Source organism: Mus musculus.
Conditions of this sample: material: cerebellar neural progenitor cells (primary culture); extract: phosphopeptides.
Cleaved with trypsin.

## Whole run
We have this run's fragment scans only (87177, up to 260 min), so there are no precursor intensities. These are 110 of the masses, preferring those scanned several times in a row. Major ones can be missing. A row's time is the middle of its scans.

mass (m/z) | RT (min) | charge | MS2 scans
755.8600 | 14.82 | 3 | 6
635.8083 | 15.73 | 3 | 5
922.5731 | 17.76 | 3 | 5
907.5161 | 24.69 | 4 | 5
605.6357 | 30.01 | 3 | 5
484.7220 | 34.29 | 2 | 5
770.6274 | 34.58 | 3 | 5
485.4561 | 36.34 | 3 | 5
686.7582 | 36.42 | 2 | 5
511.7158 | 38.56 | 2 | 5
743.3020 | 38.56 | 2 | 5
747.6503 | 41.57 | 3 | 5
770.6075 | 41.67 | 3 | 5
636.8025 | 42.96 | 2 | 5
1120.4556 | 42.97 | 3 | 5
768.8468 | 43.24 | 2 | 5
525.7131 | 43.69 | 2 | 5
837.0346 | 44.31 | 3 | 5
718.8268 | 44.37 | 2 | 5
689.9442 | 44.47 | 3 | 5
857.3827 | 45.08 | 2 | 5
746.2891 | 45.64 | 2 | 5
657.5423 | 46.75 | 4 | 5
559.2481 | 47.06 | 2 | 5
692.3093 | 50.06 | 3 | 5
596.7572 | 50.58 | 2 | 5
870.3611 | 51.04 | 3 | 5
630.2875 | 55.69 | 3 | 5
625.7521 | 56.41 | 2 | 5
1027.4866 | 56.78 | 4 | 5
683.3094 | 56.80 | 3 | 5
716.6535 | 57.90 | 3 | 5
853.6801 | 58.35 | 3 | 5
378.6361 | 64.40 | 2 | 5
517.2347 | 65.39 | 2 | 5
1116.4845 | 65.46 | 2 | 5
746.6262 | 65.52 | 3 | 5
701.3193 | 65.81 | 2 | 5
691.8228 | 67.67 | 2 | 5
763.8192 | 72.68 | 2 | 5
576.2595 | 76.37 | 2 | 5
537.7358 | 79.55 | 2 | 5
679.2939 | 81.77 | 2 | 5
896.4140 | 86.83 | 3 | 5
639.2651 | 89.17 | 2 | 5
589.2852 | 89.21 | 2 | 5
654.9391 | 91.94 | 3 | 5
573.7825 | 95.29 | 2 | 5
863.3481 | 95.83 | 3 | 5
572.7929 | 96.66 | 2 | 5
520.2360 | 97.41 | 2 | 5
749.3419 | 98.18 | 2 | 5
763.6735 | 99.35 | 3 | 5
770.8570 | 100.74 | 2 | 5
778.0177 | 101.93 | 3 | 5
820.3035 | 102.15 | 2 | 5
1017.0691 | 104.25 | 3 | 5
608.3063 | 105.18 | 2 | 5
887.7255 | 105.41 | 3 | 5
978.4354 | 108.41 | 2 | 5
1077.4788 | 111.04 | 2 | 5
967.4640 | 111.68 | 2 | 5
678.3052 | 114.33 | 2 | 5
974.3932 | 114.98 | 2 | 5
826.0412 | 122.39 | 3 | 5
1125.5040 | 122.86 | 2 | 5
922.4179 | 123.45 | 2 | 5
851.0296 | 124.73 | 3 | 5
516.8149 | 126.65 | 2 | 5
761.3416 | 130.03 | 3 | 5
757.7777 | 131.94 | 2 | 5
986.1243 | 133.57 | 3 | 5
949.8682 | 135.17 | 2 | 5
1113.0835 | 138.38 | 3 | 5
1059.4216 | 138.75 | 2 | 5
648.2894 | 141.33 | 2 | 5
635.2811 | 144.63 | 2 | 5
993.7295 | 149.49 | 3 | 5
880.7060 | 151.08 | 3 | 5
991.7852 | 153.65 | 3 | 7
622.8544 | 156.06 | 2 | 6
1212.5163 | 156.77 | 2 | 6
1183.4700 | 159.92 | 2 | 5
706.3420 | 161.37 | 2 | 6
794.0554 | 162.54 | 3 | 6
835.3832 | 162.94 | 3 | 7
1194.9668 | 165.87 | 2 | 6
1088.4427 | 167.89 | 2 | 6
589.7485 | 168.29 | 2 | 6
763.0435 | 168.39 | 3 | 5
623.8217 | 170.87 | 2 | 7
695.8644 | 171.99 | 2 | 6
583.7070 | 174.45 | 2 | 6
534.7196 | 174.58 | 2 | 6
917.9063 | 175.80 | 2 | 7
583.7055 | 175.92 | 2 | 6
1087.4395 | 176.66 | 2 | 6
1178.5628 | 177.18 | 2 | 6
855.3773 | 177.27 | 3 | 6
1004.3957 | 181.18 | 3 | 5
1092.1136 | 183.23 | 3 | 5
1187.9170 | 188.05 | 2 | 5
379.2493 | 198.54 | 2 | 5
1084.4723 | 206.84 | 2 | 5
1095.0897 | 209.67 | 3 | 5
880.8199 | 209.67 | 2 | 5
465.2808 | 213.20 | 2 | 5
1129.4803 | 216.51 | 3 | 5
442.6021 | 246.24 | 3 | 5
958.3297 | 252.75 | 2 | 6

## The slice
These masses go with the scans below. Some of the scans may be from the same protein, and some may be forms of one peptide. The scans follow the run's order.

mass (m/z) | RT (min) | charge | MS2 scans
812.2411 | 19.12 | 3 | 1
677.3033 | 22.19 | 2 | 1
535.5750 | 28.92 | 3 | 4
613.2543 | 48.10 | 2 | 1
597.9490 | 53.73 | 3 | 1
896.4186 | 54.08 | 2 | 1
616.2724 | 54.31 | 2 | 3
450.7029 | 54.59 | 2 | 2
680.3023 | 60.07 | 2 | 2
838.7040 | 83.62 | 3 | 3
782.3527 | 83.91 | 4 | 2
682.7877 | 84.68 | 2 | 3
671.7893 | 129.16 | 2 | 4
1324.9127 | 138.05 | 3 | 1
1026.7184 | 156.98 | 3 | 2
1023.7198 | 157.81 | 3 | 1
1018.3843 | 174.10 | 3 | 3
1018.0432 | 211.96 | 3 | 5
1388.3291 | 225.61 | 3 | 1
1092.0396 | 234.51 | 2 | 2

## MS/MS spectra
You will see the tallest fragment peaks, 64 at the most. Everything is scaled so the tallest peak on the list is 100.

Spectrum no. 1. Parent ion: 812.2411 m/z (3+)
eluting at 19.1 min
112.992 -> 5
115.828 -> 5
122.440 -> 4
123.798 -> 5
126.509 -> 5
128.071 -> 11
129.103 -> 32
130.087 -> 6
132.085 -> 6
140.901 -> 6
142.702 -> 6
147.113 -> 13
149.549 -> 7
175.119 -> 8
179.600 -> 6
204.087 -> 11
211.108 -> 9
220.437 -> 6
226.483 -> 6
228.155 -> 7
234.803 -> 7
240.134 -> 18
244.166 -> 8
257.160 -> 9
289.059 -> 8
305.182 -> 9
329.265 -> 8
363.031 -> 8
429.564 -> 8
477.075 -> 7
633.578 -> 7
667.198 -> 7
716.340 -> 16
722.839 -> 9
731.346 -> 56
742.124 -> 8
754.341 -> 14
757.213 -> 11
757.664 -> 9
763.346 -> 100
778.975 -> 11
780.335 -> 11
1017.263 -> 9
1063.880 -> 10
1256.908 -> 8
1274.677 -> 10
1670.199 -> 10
Fragment ions: -
Plausible peptides: unidentified

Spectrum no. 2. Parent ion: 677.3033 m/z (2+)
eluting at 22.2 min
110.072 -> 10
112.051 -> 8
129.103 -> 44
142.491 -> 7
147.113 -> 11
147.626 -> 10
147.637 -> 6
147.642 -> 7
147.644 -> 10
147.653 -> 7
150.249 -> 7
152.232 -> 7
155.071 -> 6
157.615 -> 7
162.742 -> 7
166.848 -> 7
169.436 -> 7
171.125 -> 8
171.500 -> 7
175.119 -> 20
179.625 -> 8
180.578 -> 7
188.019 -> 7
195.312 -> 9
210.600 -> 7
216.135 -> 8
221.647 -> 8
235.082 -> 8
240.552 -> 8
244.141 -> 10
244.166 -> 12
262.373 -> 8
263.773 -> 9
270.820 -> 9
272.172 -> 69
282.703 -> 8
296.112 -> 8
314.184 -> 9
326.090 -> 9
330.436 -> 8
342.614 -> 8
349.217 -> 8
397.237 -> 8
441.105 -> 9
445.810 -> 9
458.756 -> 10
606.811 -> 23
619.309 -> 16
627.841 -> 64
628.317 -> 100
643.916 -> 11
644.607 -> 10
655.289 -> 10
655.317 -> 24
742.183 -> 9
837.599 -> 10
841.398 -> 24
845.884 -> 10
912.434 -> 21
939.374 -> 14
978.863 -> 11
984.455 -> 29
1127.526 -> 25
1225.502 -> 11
Fragment ions:
y(1) +R 175.12
y(2) +P 272.17
y(8) 939.37
y(11) +SQA 1225.50
b(2) +KS 216.14
y(9)-H3PO4 912.43
y(11)-H3PO4 1127.53
b(6)-NH3 655.32
b(10)-H3PO4 984.46
p-H3PO4 2+ 628.32
Plausible peptides:
1. KSQAWAEGGS[Phospho]PR (confidence 0.99)
Source protein: Junction-mediating and -regulatory protein (Jmy, Q9QXM1)

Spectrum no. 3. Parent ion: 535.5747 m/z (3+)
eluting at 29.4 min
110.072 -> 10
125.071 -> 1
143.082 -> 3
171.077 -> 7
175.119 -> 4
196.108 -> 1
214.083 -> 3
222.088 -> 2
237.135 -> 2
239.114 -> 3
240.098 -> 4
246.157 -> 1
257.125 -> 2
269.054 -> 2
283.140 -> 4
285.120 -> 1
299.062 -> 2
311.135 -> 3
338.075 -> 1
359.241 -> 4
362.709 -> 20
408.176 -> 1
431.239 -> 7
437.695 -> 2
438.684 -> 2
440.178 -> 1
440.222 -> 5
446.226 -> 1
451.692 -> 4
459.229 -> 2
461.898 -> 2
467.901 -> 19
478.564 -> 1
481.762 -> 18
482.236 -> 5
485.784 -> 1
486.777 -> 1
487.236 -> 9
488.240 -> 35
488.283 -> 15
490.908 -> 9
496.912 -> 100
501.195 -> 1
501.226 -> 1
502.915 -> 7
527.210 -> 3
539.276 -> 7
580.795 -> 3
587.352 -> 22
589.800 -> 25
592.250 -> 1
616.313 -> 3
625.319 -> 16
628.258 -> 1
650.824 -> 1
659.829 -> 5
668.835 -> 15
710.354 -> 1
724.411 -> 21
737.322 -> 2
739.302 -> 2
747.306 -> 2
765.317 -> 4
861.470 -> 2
Fragment ions:
y(1) +R 175.12
y(2) +A 246.16
y(3) +L 359.24
y(4) +E 488.28
y(5) +V 587.35
y(6) +H 724.41
y(6) 2+ 362.71
y(7) +H 861.47
y(7) 2+ 431.24
y(8) 2+ +T 481.76
y(9) 2+ +D 539.28
y(10) 2+ +T 589.80
y(11) 2+ +A 625.32
y(12) 2+ +S 668.84
y(12) 3+ 446.23
b(2) +ST[Phospho] 269.05
y(10)-H2O 2+ 580.80
y(11)-H2O 2+ 616.31
y(12)-H2O 2+ 659.83
y(13)-H3PO4 2+ 710.35
b(2)-H3PO4 171.08
b(3)-H2O 338.08
p-H3PO4 3+ 502.92
internal-HV 237.14
internal-TH 239.11
imm. H 110.07
Plausible peptides:
1. ST[Phospho]SATDTHHVELAR (confidence 0.65)
2. S[Phospho]TSATDTHHVELAR (confidence 0.30)
Source protein: Branched-chain alpha-ketoacid dehydrogenase kinase (Bckdk, O55028)

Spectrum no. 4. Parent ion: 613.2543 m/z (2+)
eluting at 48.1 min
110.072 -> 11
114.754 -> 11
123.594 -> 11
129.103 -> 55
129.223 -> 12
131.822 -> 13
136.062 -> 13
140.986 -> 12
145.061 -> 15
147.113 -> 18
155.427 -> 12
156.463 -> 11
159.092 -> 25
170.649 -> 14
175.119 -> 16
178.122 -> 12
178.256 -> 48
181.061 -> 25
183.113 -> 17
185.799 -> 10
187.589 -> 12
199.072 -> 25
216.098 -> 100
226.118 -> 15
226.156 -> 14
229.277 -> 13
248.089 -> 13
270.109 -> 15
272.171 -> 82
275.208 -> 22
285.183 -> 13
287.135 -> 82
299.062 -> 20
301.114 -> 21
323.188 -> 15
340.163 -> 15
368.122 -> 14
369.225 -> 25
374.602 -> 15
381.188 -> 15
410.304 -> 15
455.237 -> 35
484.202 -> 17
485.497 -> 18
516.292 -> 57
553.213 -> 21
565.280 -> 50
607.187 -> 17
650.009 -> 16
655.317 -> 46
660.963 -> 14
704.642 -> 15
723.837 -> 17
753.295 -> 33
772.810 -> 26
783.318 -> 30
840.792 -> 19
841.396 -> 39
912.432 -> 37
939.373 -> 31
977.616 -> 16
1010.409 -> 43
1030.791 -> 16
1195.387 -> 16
Against scan 2, this peptide measures about 128.10 Da lighter. Recurring here: that scan's y(1), y(2) and y(8).
Fragment ions:
y(1) +R 175.12
y(2) +P 272.17
y(5) +GGS[Phospho] 553.21
y(7) +AE 753.30
y(8) +W 939.37
y(9) +A 1010.41
b(2) +SQ 216.10
b(3) +A 287.14
y(5)-H3PO4 455.24
y(7)-H3PO4 655.32
y(8)-H3PO4 841.40
y(9)-H3PO4 912.43
b(2)-NH3 199.07
b(3)-NH3 270.11
imm. W 159.09
Plausible peptides:
1. SQAWAEGGS[Phospho]PR (confidence 0.99)
Source protein: Junction-mediating and -regulatory protein (Jmy, Q9QXM1)

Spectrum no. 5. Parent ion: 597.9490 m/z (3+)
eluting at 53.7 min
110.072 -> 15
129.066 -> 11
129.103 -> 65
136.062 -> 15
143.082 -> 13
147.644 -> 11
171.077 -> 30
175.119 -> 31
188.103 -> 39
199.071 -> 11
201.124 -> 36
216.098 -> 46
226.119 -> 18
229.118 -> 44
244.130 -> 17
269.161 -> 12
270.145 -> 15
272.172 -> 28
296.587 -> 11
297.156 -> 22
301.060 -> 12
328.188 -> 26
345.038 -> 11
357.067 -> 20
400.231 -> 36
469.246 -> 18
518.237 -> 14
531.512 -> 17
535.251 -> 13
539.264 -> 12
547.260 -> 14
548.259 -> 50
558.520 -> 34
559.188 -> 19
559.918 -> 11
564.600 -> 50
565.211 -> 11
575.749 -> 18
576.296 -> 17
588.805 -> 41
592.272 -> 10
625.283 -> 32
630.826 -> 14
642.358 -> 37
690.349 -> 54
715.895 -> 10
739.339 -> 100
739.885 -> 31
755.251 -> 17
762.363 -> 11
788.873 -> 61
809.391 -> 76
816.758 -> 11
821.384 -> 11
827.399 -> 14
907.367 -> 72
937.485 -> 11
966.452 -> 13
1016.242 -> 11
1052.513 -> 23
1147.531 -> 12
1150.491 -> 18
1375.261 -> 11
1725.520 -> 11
Fragment ions:
y(1) +R 175.12
y(3) +PQ 400.23
y(7) 907.37
y(8) 2+ +K 518.24
y(9) +D 1150.49
y(9) 2+ 575.75
y(10) 2+ +V 625.28
y(12) 2+ +DI 739.34
y(13) 2+ +V 788.87
b(2) +NT 216.10
y(7)-H3PO4 809.39
y(8)-H3PO4 937.49
y(9)-H3PO4 1052.51
y(10)-H3PO4 2+ 576.30
y(12)-H3PO4 2+ 690.35
y(13)-H3PO4 2+ 739.89
b(2)-NH3 199.07
b(3)-H2O 297.16
a(2) 188.10
p-NH3 3+ 592.27
internal-TV 201.12
internal-PQ 226.12
internal-DI 229.12
internal-DK 244.13
internal-VDI 328.19
Plausible peptides:
1. NTVDIVDKPENS[Phospho]PQR (confidence 0.99)
Source protein: PHD finger protein 3 (Phf3, B2RQG2)

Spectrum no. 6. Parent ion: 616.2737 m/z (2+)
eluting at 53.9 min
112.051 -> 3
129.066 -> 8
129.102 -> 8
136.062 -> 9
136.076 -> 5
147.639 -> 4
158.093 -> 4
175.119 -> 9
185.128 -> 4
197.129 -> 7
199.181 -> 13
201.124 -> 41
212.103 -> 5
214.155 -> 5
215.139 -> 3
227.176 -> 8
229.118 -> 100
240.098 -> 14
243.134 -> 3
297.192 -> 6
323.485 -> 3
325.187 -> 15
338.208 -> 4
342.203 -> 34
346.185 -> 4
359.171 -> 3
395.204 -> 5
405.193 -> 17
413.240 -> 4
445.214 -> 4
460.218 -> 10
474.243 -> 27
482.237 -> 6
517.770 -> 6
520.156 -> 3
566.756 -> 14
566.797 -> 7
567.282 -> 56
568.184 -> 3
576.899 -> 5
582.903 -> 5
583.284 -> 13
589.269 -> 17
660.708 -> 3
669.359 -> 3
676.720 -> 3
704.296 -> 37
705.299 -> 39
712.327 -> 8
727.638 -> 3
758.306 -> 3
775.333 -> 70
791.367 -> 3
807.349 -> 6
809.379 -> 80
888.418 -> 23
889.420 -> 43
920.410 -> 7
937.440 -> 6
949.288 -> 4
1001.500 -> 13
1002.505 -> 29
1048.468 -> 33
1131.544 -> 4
Fragment ions:
y(1) +R 175.12
y(3) +YG 395.20
y(4) +S 482.24
y(5) +T 583.28
y(6) +E 712.33
y(7) +P 809.38
y(7) 2+ 405.19
y(8) +Q 937.44
y(1)-NH3 158.09
y(7)-H2O 791.37
y(8)-NH3 920.41
y(8)-H2O 2+ 460.22
b(2)-H3PO4 197.13
b(3)-H3PO4 325.19
p-H3PO4 2+ 567.28
imm. Y 136.08
Plausible peptides:
1. LT[Phospho]QPETSYGR (confidence 0.99)
Source protein: Drebrin-like protein (Dbnl, Q62418)

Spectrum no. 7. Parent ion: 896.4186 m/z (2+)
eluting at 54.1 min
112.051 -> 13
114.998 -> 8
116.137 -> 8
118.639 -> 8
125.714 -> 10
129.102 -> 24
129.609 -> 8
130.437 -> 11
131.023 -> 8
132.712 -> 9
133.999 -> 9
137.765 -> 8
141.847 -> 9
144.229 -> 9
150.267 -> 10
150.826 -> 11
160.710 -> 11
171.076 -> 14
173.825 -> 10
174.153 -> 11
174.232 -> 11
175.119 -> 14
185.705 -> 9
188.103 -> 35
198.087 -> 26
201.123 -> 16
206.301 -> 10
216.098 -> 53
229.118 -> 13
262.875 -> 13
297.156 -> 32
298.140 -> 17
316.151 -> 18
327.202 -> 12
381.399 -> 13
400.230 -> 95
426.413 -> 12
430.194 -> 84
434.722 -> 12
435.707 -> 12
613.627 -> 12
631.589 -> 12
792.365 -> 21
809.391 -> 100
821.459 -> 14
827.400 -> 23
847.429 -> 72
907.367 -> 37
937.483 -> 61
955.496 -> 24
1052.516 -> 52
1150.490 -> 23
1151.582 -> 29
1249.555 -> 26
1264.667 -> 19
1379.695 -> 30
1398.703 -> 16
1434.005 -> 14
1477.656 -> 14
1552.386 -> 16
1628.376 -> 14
The same neutral mass as scan 5, at another charge and at about the same time. The peaks in common include that scan's b(2), y(1), y(3), y(7) and y(9).
Fragment ions:
y(1) +R 175.12
y(3) +PQ 400.23
y(7) 907.37
y(9) +DK 1150.49
y(10) +V 1249.56
y(12) +DI 1477.66
b(2) +NT 216.10
b(4) +VD 430.19
y(7)-H3PO4 809.39
y(8)-H3PO4 937.48
y(9)-H3PO4 1052.52
y(10)-H3PO4 1151.58
y(11)-H3PO4 1264.67
y(12)-H3PO4 1379.70
b(2)-H2O 198.09
b(3)-H2O 297.16
b(3)-NH3 298.14
b(8)-NH3 2+ 434.72
a(2) 188.10
p-H3PO4 2+ 847.43
internal-TV 201.12
internal-DI 229.12
internal-TVD 316.15
Plausible peptides:
1. NTVDIVDKPENS[Phospho]PQR (confidence 0.99)
Source protein: PHD finger protein 3 (Phf3, B2RQG2)

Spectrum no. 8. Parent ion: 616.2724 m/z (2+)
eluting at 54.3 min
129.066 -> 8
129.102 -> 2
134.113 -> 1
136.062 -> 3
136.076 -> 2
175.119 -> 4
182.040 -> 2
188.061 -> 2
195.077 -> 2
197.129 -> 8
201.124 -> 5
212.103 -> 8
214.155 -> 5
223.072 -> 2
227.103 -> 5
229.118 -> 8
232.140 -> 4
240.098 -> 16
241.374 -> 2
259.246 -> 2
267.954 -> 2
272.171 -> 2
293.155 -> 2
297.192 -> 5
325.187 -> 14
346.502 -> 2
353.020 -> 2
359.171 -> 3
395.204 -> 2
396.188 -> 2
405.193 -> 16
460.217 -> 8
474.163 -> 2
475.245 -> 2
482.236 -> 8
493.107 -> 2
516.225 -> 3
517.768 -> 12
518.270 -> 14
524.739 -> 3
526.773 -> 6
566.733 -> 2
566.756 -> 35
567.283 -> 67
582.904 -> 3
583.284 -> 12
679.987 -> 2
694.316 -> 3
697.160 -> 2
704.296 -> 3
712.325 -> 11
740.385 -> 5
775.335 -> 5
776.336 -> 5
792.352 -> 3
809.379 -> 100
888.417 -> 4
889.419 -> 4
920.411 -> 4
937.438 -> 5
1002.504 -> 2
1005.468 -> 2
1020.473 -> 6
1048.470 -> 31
Same precursor as scan 6 and at about the same time. Shared peaks include that scan's y(1), y(3), y(4), y(5), y(6), y(7), y(7) 2+ and y(8).
Fragment ions:
y(1) +R 175.12
y(2) +G 232.14
y(3) +Y 395.20
y(4) +S 482.24
y(5) +T 583.28
y(6) +E 712.33
y(7) +P 809.38
y(7) 2+ 405.19
y(8) +Q 937.44
y(6)-H2O 694.32
y(7)-NH3 792.35
y(7)-H2O 2+ 396.19
y(8)-NH3 920.41
y(8)-H2O 2+ 460.22
y(9)-H3PO4 1020.47
b(2)-H3PO4 197.13
b(3)-H3PO4 325.19
p-H3PO4 2+ 567.28
internal-PE 227.10
imm. Y 136.08
Plausible peptides:
1. LT[Phospho]QPETSYGR (confidence 0.99)
Source protein: Drebrin-like protein (Dbnl, Q62418)

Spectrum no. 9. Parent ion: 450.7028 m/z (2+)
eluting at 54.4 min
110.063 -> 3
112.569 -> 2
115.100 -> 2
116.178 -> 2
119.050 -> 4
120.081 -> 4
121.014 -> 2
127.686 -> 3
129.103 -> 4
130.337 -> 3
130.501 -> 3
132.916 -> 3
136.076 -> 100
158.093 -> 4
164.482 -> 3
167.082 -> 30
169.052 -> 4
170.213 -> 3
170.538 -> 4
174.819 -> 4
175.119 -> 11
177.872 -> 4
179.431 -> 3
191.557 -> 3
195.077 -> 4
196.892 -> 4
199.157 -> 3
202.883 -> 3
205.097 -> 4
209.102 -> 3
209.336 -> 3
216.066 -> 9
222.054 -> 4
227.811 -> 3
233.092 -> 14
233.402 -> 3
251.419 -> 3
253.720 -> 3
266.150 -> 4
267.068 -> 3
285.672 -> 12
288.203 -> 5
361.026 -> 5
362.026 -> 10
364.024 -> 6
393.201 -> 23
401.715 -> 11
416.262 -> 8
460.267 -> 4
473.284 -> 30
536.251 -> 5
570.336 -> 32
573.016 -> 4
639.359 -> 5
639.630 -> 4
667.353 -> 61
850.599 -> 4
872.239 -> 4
Fragment ions:
y(1) +R 175.12
y(2) +L 288.20
y(3) +Q 416.26
y(4) +G 473.28
y(5) +P 570.34
y(5) 2+ 285.67
y(1)-NH3 158.09
y(6)-H3PO4 639.36
b(2)-H3PO4 233.09
p-H3PO4 2+ 401.72
imm. Y 136.08
Plausible peptides:
1. YS[Phospho]PGQLR (confidence 0.98)
Source protein: Matrix-remodeling-associated protein 7 (Mxra7, Q9CZH7)

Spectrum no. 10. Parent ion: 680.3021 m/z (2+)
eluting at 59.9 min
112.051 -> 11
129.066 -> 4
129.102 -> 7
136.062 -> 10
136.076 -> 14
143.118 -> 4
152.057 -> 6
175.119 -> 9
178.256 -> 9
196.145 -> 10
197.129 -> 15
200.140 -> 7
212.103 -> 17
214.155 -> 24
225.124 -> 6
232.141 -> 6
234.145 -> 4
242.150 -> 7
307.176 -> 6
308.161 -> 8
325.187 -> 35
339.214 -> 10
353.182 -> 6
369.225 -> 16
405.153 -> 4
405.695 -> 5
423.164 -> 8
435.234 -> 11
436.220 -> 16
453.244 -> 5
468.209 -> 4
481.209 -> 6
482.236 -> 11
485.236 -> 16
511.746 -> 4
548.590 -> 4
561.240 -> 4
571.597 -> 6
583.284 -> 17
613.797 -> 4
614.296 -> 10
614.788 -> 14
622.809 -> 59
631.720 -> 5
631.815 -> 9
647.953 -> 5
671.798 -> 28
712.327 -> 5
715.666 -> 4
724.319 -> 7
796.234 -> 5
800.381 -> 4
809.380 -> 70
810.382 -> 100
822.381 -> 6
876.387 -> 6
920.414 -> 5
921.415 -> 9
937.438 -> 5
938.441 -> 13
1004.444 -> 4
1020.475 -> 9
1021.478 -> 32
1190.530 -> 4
Against scan 6, the neutral mass is about 128.06 Da heavier. Recurring here: scan 6's y(1), y(4), y(5), y(6), y(7) and y(8).
Fragment ions:
y(1) +R 175.12
y(2) +G 232.14
y(4) +SY 482.24
y(5) +T 583.28
y(6) +E 712.33
y(7) +P 809.38
y(8) +Q 937.44
b(2) +QL 242.15
b(3) +T[Phospho] 423.16
y(8)-NH3 920.41
y(9)-H3PO4 1020.48
b(2)-NH3 225.12
b(3)-H3PO4 325.19
b(3)-H2O 405.15
b(4)-H3PO4 453.24
a(2) 214.16
imm. Y 136.08
Plausible peptides:
1. QLT[Phospho]QPETSYGR (confidence 0.99)
Source protein: Drebrin-like protein (Dbnl, Q62418)

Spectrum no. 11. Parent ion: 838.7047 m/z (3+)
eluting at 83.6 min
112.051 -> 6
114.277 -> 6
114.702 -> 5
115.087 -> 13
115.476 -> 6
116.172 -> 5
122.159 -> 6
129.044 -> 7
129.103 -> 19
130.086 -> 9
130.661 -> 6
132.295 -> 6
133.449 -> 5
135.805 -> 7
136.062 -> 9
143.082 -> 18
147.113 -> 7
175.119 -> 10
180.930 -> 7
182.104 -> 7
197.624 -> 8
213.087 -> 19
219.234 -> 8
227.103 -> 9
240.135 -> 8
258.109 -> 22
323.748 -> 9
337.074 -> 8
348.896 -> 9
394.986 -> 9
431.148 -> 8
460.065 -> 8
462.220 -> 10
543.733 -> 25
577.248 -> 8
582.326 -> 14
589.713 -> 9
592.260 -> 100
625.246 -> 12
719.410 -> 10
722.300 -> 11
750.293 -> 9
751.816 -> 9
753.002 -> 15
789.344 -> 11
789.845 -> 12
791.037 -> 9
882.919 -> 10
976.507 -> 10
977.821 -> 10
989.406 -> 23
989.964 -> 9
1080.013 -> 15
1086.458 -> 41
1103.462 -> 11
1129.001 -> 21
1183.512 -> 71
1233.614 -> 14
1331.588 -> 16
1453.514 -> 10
Fragment ions:
y(1) +K 147.11
y(4) +GEE 462.22
y(5) +D 577.25
y(9) 989.41
y(10) +P 1086.46
y(10) 2+ 543.73
y(11) +P 1183.51
y(11) 2+ 592.26
y(16) 2+ 882.92
y(20) 2+ 1129.00
y(20) 3+ 753.00
b(2) +AA 143.08
b(3) +D 258.11
b(12) 1331.59
y(1)-H2O 129.10
y(1)-NH3 130.09
y(20)-H3PO4 2+ 1080.01
b(10)-H3PO4 976.51
b(12)-H3PO4 1233.61
a(2) 115.09
internal-DP 213.09
internal-EP 227.10
internal-PVKQE 582.33
internal-PGPEED 625.25
Plausible peptides:
1. AADPDLS[Phospho]PVKQEPPGPEEDGEEK (confidence 0.90)
Source protein: Methyl-CpG-binding domain protein 1 (Mbd1, Q9Z2E2)

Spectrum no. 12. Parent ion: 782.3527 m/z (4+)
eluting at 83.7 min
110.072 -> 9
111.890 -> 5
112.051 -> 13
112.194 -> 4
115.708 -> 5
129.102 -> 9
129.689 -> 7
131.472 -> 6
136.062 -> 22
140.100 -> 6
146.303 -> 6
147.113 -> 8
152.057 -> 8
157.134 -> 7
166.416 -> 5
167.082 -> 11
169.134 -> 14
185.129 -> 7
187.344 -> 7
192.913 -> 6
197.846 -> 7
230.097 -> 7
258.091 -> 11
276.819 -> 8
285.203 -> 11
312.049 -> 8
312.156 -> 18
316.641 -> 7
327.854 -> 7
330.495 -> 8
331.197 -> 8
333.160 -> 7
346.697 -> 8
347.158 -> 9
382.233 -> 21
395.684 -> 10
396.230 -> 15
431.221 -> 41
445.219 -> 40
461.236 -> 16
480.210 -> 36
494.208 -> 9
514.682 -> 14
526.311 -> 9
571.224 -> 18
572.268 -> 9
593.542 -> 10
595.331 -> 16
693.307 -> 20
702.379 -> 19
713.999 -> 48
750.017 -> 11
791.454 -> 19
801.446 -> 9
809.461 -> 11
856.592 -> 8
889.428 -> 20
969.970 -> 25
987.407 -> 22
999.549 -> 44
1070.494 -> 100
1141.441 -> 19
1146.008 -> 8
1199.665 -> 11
Fragment ions:
y(1) +K 147.11
y(4) +GQE 461.24
y(6) +LQ 702.38
y(7) +V 801.45
y(9) +PT 999.55
y(11) +SL 1199.67
y(18) 2+ 1070.49
y(18) 3+ 714.00
b(2) +RK 285.20
b(8) 987.41
b(8) 2+ 494.21
y(1)-H2O 129.10
y(5)-NH3 572.27
b(5)-H3PO4 526.31
b(6)-H3PO4 693.31
b(6)-H3PO4 2+ 347.16
b(7)-H3PO4 2+ 395.68
b(8)-H3PO4 889.43
b(8)-H3PO4 2+ 445.22
internal-PC[Carbamidomethyl]-CO 230.10
internal-PC[Carbamidomethyl] 258.09
imm. H 110.07
Plausible peptides:
1. RKS[Phospho]TAS[Phospho]PVPC[Carbamidomethyl]EEQC[Carbamidomethyl]HSLPTVLQGQEK (confidence 0.65)
2. RKST[Phospho]AS[Phospho]PVPC[Carbamidomethyl]EEQC[Carbamidomethyl]HSLPTVLQGQEK (confidence 0.25)
Source protein: Junction-mediating and -regulatory protein (Jmy, Q9QXM1)

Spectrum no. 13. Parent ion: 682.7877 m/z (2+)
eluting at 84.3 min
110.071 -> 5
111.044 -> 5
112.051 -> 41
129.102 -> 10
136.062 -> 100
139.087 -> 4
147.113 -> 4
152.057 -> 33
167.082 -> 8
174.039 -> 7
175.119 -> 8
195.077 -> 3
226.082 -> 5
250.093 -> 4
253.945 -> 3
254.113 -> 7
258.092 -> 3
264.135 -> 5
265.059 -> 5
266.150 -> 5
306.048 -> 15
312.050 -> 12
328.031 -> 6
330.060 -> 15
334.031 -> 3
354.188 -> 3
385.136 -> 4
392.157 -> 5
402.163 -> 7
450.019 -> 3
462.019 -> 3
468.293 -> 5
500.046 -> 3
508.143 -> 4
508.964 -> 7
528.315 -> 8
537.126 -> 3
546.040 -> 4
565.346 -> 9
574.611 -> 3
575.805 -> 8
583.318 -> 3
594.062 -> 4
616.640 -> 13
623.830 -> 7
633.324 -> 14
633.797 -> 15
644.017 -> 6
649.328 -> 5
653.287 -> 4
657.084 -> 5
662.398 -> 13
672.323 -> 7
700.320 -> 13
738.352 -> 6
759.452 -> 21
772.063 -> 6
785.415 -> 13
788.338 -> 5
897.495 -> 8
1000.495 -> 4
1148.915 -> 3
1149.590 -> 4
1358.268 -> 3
Fragment ions:
y(1) +R 175.12
y(4) +PPV 468.29
y(5) +P 565.35
y(6) +P 662.40
y(7) +P 759.45
b(2) +S[Phospho]P 265.06
b(2)-H3PO4 167.08
b(3)-H3PO4 254.11
b(5)-H3PO4 508.14
p-H3PO4 2+ 633.80
Plausible peptides:
1. S[Phospho]PSSS[Phospho]PPPPPVR (confidence 0.70)
2. S[Phospho]PSS[Phospho]SPPPPPVR (confidence 0.25)
Source protein: Centlein (Cntln, A2AM05)

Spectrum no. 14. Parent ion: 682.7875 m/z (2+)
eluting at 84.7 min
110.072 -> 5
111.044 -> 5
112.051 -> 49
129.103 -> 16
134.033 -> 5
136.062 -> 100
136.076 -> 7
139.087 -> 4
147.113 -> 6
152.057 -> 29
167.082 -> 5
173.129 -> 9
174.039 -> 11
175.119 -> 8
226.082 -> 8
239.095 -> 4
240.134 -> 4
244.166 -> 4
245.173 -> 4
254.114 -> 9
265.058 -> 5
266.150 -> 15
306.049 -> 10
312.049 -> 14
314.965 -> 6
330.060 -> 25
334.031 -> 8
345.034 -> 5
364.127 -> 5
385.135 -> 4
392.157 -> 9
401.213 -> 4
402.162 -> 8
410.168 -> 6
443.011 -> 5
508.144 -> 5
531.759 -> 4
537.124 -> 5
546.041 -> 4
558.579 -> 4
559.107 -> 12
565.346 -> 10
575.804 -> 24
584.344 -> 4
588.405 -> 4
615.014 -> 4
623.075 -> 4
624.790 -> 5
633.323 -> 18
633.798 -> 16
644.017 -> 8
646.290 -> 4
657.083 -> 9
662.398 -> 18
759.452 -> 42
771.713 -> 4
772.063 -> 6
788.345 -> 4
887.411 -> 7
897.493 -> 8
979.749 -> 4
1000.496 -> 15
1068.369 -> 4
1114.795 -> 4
Fragment ions:
y(1) +R 175.12
y(5) 565.35
y(6) +P 662.40
y(7) +P 759.45
b(2) +S[Phospho]P 265.06
b(2)-H3PO4 167.08
b(3)-H3PO4 254.11
b(5)-H3PO4 508.14
p-H3PO4 2+ 633.80
Plausible peptides:
1. S[Phospho]PSSS[Phospho]PPPPPVR (confidence 0.70)
2. S[Phospho]PSS[Phospho]SPPPPPVR (confidence 0.25)
Source protein: Centlein (Cntln, A2AM05)

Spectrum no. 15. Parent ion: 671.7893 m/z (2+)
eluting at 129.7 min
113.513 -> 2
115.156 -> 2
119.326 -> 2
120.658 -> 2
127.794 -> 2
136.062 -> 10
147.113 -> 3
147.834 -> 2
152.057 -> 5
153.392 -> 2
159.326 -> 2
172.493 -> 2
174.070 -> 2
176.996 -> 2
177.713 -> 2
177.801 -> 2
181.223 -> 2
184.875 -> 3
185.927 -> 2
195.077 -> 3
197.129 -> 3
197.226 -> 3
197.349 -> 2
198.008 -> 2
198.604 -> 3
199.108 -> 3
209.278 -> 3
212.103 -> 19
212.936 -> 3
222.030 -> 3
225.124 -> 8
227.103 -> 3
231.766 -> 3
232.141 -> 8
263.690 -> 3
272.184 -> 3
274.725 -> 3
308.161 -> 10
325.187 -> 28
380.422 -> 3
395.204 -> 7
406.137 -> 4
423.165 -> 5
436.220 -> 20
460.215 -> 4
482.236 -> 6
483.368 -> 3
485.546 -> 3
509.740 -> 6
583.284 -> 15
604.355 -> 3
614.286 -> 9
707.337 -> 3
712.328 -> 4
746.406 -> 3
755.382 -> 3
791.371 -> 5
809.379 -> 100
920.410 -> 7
Relative to scan 10, this peptide measures about 17.03 Da lighter. The peaks in common include that scan's y(2), y(4), y(5), y(6) and y(7). Shifted by that mass: scan 10's b(2) to 225.12, b(3) to 406.14.
Fragment ions:
y(2) +GR 232.14
y(3) +Y 395.20
y(4) +S 482.24
y(5) +T 583.28
y(6) +E 712.33
y(7) +P 809.38
b(2) +[Gln->pyro-Glu]-QL 225.12
b(3) +T[Phospho] 406.14
y(7)-H2O 791.37
y(8)-NH3 920.41
y(8)-H2O 2+ 460.22
b(3)-H3PO4 308.16
b(4)-H3PO4 436.22
a(2) 197.13
internal-PE-CO 199.11
internal-PE 227.10
internal-LT[Phospho]Q 423.17
Plausible peptides:
1. [Gln->pyro-Glu]-QLT[Phospho]QPETSYGR (confidence 0.99)
Source protein: Drebrin-like protein (Dbnl, Q62418)

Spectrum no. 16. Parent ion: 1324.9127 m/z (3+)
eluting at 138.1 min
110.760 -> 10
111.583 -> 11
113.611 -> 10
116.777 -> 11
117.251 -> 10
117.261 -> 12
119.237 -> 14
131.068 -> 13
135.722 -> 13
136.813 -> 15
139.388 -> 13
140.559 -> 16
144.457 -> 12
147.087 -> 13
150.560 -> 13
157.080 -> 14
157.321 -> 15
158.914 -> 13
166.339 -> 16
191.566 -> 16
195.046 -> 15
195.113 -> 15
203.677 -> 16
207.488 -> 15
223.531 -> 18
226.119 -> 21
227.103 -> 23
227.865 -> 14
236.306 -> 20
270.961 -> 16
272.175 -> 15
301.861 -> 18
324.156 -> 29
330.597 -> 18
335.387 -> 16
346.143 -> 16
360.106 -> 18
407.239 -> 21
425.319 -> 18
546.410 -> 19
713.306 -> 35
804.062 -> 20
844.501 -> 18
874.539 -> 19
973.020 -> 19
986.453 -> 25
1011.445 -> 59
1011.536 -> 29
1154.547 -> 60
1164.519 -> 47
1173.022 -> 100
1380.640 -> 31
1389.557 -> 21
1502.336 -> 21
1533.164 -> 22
Fragment ions:
y(9) 986.45
y(11) +PA 1154.55
y(13) +PE 1380.64
y(19) 2+ 1011.45
y(22) 2+ +PPE 1173.02
b(14) 1389.56
y(22)-NH3 2+ 1164.52
internal-APG 226.12
internal-PPE 324.16
Plausible peptides:
1. VPAPES[Phospho]TASDEAPGAPAPPEPPESC[Carbamidomethyl]APEPAPEGPSQSER (confidence 0.25)
2. VPAPESTAS[Phospho]DEAPGAPAPPEPPESC[Carbamidomethyl]APEPAPEGPSQSER (confidence 0.20)
3. VPAPEST[Phospho]ASDEAPGAPAPPEPPESC[Carbamidomethyl]APEPAPEGPSQSER (confidence 0.15)
Source protein: Matrix-remodeling-associated protein 7 (Mxra7, Q9CZH7), if the peptide is right

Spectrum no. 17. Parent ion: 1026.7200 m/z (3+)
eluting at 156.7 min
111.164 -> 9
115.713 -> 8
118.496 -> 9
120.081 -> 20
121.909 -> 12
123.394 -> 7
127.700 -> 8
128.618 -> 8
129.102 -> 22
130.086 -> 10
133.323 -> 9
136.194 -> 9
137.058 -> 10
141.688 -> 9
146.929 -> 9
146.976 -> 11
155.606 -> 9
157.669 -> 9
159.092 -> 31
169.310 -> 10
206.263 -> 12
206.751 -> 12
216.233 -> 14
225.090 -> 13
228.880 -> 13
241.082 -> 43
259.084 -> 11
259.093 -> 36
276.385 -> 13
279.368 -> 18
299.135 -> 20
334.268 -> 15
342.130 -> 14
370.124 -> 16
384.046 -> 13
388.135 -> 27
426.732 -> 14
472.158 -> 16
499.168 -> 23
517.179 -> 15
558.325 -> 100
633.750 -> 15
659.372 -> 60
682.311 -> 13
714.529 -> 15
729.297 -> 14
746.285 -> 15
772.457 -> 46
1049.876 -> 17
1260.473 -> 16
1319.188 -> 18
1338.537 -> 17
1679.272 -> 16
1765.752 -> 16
Fragment ions:
y(5) 558.33
y(6) +T 659.37
y(7) +I 772.46
b(2) +EE 259.09
b(3) +E 388.14
b(4) +E 517.18
y(1)-H2O 129.10
y(1)-NH3 130.09
b(2)-H2O 241.08
b(3)-H2O 370.12
b(4)-H2O 499.17
internal-PSN 299.14
imm. W 159.09
Plausible peptides:
1. EEEEEEEEC[Carbamidomethyl]EDS[Phospho]DDDGGGWITPSNIK (confidence 0.60)
Source protein: RNA-binding protein NOB1 (Nob1, Q8BW10), if the peptide is right

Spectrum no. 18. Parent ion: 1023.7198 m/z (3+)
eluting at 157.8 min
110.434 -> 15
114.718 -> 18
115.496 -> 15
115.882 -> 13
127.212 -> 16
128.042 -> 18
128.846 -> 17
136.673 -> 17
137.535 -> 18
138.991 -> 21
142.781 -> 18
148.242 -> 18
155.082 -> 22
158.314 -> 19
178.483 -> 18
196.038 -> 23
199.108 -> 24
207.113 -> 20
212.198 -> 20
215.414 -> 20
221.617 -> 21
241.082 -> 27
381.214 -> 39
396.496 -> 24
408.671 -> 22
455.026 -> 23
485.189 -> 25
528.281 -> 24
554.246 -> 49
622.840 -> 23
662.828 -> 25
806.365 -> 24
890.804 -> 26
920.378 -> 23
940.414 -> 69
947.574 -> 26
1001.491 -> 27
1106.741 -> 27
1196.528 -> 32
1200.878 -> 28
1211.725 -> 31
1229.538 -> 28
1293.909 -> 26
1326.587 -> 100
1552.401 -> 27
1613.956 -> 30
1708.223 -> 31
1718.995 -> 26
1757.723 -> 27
Fragment ions:
y(3) +SFK 381.21
y(4) +F 528.28
y(11) 1229.54
y(12) +P 1326.59
y(17) 2+ 940.41
internal-EEPE 485.19
internal-PPTEE 554.25
Plausible peptides:
1. QDEDS[Phospho]DSEM[Oxidation]GPPTEEPEEEDGAAFSFK (confidence 0.30)
2. QDEDSDS[Phospho]EM[Oxidation]GPPTEEPEEEDGAAFSFK (confidence 0.25)
Source protein: Matrix-remodeling-associated protein 7 (Mxra7, Q9CZH7), if the peptide is right

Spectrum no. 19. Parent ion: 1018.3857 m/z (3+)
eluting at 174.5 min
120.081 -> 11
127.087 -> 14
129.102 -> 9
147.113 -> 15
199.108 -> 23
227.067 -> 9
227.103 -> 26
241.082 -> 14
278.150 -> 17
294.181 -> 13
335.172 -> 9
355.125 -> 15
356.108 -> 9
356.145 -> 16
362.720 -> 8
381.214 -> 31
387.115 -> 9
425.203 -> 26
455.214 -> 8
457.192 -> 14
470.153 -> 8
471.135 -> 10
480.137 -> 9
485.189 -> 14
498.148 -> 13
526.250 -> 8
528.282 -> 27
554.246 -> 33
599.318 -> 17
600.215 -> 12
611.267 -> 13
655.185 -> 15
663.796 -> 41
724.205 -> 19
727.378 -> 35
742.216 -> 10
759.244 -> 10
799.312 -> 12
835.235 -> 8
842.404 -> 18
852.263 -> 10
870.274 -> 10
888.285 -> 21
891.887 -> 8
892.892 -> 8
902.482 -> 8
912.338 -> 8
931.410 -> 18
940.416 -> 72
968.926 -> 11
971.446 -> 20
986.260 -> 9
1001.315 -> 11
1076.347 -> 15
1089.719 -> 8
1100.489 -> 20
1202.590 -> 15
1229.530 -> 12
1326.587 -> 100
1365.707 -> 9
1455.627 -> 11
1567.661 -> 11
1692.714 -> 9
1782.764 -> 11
Fragment ions:
y(1) +K 147.11
y(2) +F 294.18
y(3) +S 381.21
y(4) +F 528.28
y(5) +A 599.32
y(7) +GA 727.38
y(8) +D 842.40
y(9) +E 971.45
y(10) +E 1100.49
y(11) +E 1229.53
y(12) +P 1326.59
y(12) 2+ 663.80
y(13) +E 1455.63
y(16) +PTE 1782.76
y(16) 2+ 891.89
y(17) 2+ +P 940.42
y(18) 2+ +G 968.93
b(8) 986.26
y(1)-H2O 129.10
y(17)-H2O 2+ 931.41
b(2)-NH3 227.07
b(3)-H2O 355.13
b(3)-NH3 356.11
b(4)-H2O 470.15
b(4)-NH3 471.14
b(7)-H3PO4 759.24
b(8)-H3PO4 888.29
b(10)-H3PO4 1076.35
internal-PT 199.11
internal-EP 227.10
internal-EEP 356.15
internal-PPTE 425.20
internal-PTEE 457.19
internal-EEPE 485.19
internal-PPTEE 554.25
internal-PEEED 600.22
imm. F 120.08
Plausible peptides:
1. QDEDSDS[Phospho]EMGPPTEEPEEEDGAAFSFK (confidence 0.55)
2. QDEDS[Phospho]DSEMGPPTEEPEEEDGAAFSFK (confidence 0.40)
Source protein: Matrix-remodeling-associated protein 7 (Mxra7, Q9CZH7)

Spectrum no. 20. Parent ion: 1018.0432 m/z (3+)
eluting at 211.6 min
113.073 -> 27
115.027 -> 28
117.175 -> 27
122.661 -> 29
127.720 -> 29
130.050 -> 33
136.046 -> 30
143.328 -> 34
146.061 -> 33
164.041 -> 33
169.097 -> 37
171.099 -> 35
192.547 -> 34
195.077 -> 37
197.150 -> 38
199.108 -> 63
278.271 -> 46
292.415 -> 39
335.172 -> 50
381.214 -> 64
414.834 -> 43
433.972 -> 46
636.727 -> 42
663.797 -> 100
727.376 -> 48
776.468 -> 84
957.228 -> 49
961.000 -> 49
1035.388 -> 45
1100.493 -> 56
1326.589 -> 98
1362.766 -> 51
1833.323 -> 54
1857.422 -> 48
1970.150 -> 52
Fragment ions:
y(3) +SFK 381.21
y(7) 727.38
y(10) +EED 1100.49
y(12) +PE 1326.59
y(12) 2+ 663.80
Plausible peptides:
1. [Gln->pyro-Glu]-QDEDS[Phospho]DSEM[Oxidation]GPPTEEPEEEDGAAFSFK (confidence 0.30)
2. [Gln->pyro-Glu]-QDEDSDS[Phospho]EM[Oxidation]GPPTEEPEEEDGAAFSFK (confidence 0.25)
3. [Gln->pyro-Glu]-QDEDSDSEM[Oxidation]GPPT[Phospho]EEPEEEDGAAFSFK (confidence 0.05)
Source protein: Matrix-remodeling-associated protein 7 (Mxra7, Q9CZH7), if the peptide is right

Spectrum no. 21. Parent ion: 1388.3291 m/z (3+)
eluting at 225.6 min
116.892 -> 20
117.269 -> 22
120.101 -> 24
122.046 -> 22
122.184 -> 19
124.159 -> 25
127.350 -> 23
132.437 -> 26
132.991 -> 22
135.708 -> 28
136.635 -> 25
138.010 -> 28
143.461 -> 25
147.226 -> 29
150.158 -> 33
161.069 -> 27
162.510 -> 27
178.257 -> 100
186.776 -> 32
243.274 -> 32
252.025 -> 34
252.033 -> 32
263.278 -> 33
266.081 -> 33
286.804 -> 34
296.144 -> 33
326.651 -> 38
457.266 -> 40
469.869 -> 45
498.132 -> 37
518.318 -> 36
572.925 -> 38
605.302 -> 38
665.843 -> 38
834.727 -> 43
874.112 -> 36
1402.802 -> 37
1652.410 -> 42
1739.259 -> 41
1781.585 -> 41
Fragment ions: -
Plausible peptides: no peptide assigned

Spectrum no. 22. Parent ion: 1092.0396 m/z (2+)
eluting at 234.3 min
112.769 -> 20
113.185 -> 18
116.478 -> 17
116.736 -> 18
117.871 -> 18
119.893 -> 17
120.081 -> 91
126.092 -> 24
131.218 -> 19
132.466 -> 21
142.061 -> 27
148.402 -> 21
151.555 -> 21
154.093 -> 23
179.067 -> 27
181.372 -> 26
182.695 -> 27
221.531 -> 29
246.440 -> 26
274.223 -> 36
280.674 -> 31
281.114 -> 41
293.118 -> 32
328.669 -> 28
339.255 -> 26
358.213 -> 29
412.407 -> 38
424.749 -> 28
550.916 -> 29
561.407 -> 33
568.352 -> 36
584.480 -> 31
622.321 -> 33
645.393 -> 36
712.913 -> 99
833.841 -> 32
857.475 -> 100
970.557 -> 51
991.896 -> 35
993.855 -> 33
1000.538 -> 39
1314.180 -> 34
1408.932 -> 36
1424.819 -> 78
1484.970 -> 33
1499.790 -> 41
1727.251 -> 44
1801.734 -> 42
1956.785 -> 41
Fragment ions:
y(6) 645.39
y(8) +PD 857.48
y(9) +I 970.56
y(13) 1424.82
y(13) 2+ 712.91
internal-PLF 358.21
internal-PPLFI 568.35
imm. F 120.08
Plausible peptides:
1. S[Phospho]FSLDEPPLFIPDNIATVK (confidence 0.45)
2. SFS[Phospho]LDEPPLFIPDNIATVK (confidence 0.10)
Source protein: PHD finger protein 3 (Phf3, B2RQG2), if the peptide is right

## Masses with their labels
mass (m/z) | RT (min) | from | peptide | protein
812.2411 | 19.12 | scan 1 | unlabelled | -
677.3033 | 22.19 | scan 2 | KSQAWAEGGS[Phospho]PR | Jmy
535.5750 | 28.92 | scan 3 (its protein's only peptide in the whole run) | ST[Phospho]SATDTHHVELAR (site uncertain) | Bckdk (rests on one peptide)
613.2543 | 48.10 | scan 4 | SQAWAEGGS[Phospho]PR | Jmy
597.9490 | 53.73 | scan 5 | NTVDIVDKPENS[Phospho]PQR | Phf3
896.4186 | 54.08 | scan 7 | NTVDIVDKPENS[Phospho]PQR | Phf3
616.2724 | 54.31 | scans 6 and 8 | LT[Phospho]QPETSYGR | Dbnl
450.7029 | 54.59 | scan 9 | YS[Phospho]PGQLR | Mxra7
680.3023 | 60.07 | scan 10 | QLT[Phospho]QPETSYGR | Dbnl
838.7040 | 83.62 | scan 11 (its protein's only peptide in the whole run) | AADPDLS[Phospho]PVKQEPPGPEEDGEEK | Mbd1 (rests on one peptide)
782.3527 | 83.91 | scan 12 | RKS[Phospho]TAS[Phospho]PVPC[Carbamidomethyl]EEQC[Carbamidomethyl]HSLPTVLQGQEK (site uncertain) | Jmy
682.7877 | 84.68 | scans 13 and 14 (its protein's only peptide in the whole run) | S[Phospho]PSSS[Phospho]PPPPPVR (site uncertain) | Cntln (rests on one peptide)
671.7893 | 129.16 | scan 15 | [Gln->pyro-Glu]-QLT[Phospho]QPETSYGR | Dbnl
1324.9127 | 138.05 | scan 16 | VPAPES[Phospho]TASDEAPGAPAPPEPPESC[Carbamidomethyl]APEPAPEGPSQSER (only a guess) | Mxra7, if the peptide is right
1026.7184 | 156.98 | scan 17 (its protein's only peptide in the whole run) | EEEEEEEEC[Carbamidomethyl]EDS[Phospho]DDDGGGWITPSNIK (uncertain) | Nob1, if the peptide is right (rests on one peptide)
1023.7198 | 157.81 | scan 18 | QDEDS[Phospho]DSEM[Oxidation]GPPTEEPEEEDGAAFSFK (only a guess) | Mxra7, if the peptide is right
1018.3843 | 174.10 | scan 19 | QDEDSDS[Phospho]EMGPPTEEPEEEDGAAFSFK (site uncertain) | Mxra7
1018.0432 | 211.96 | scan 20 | [Gln->pyro-Glu]-QDEDS[Phospho]DSEM[Oxidation]GPPTEEPEEEDGAAFSFK (only a guess) | Mxra7, if the peptide is right
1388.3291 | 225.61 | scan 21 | unlabelled | -
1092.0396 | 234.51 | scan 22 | S[Phospho]FSLDEPPLFIPDNIATVK (only a guess) | Phf3, if the peptide is right

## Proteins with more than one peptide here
- Scans 2, 4 and 12: 3 peptides of Junction-mediating and -regulatory protein (Jmy, Q9QXM1). These scans cover residues 99-110 and 699-724 of its 983 residues.
- Scans 6, 8, 10 and 15: 2 peptides of Drebrin-like protein (Dbnl, Q62418). These scans cover residues 297-307 of its 436 residues.
- Scans 9 and 19: 2 peptides of Matrix-remodeling-associated protein 7 (Mxra7, Q9CZH7). These scans cover residues 90-123 of its 178 residues. Scans 16, 18 and 20 may belong here too.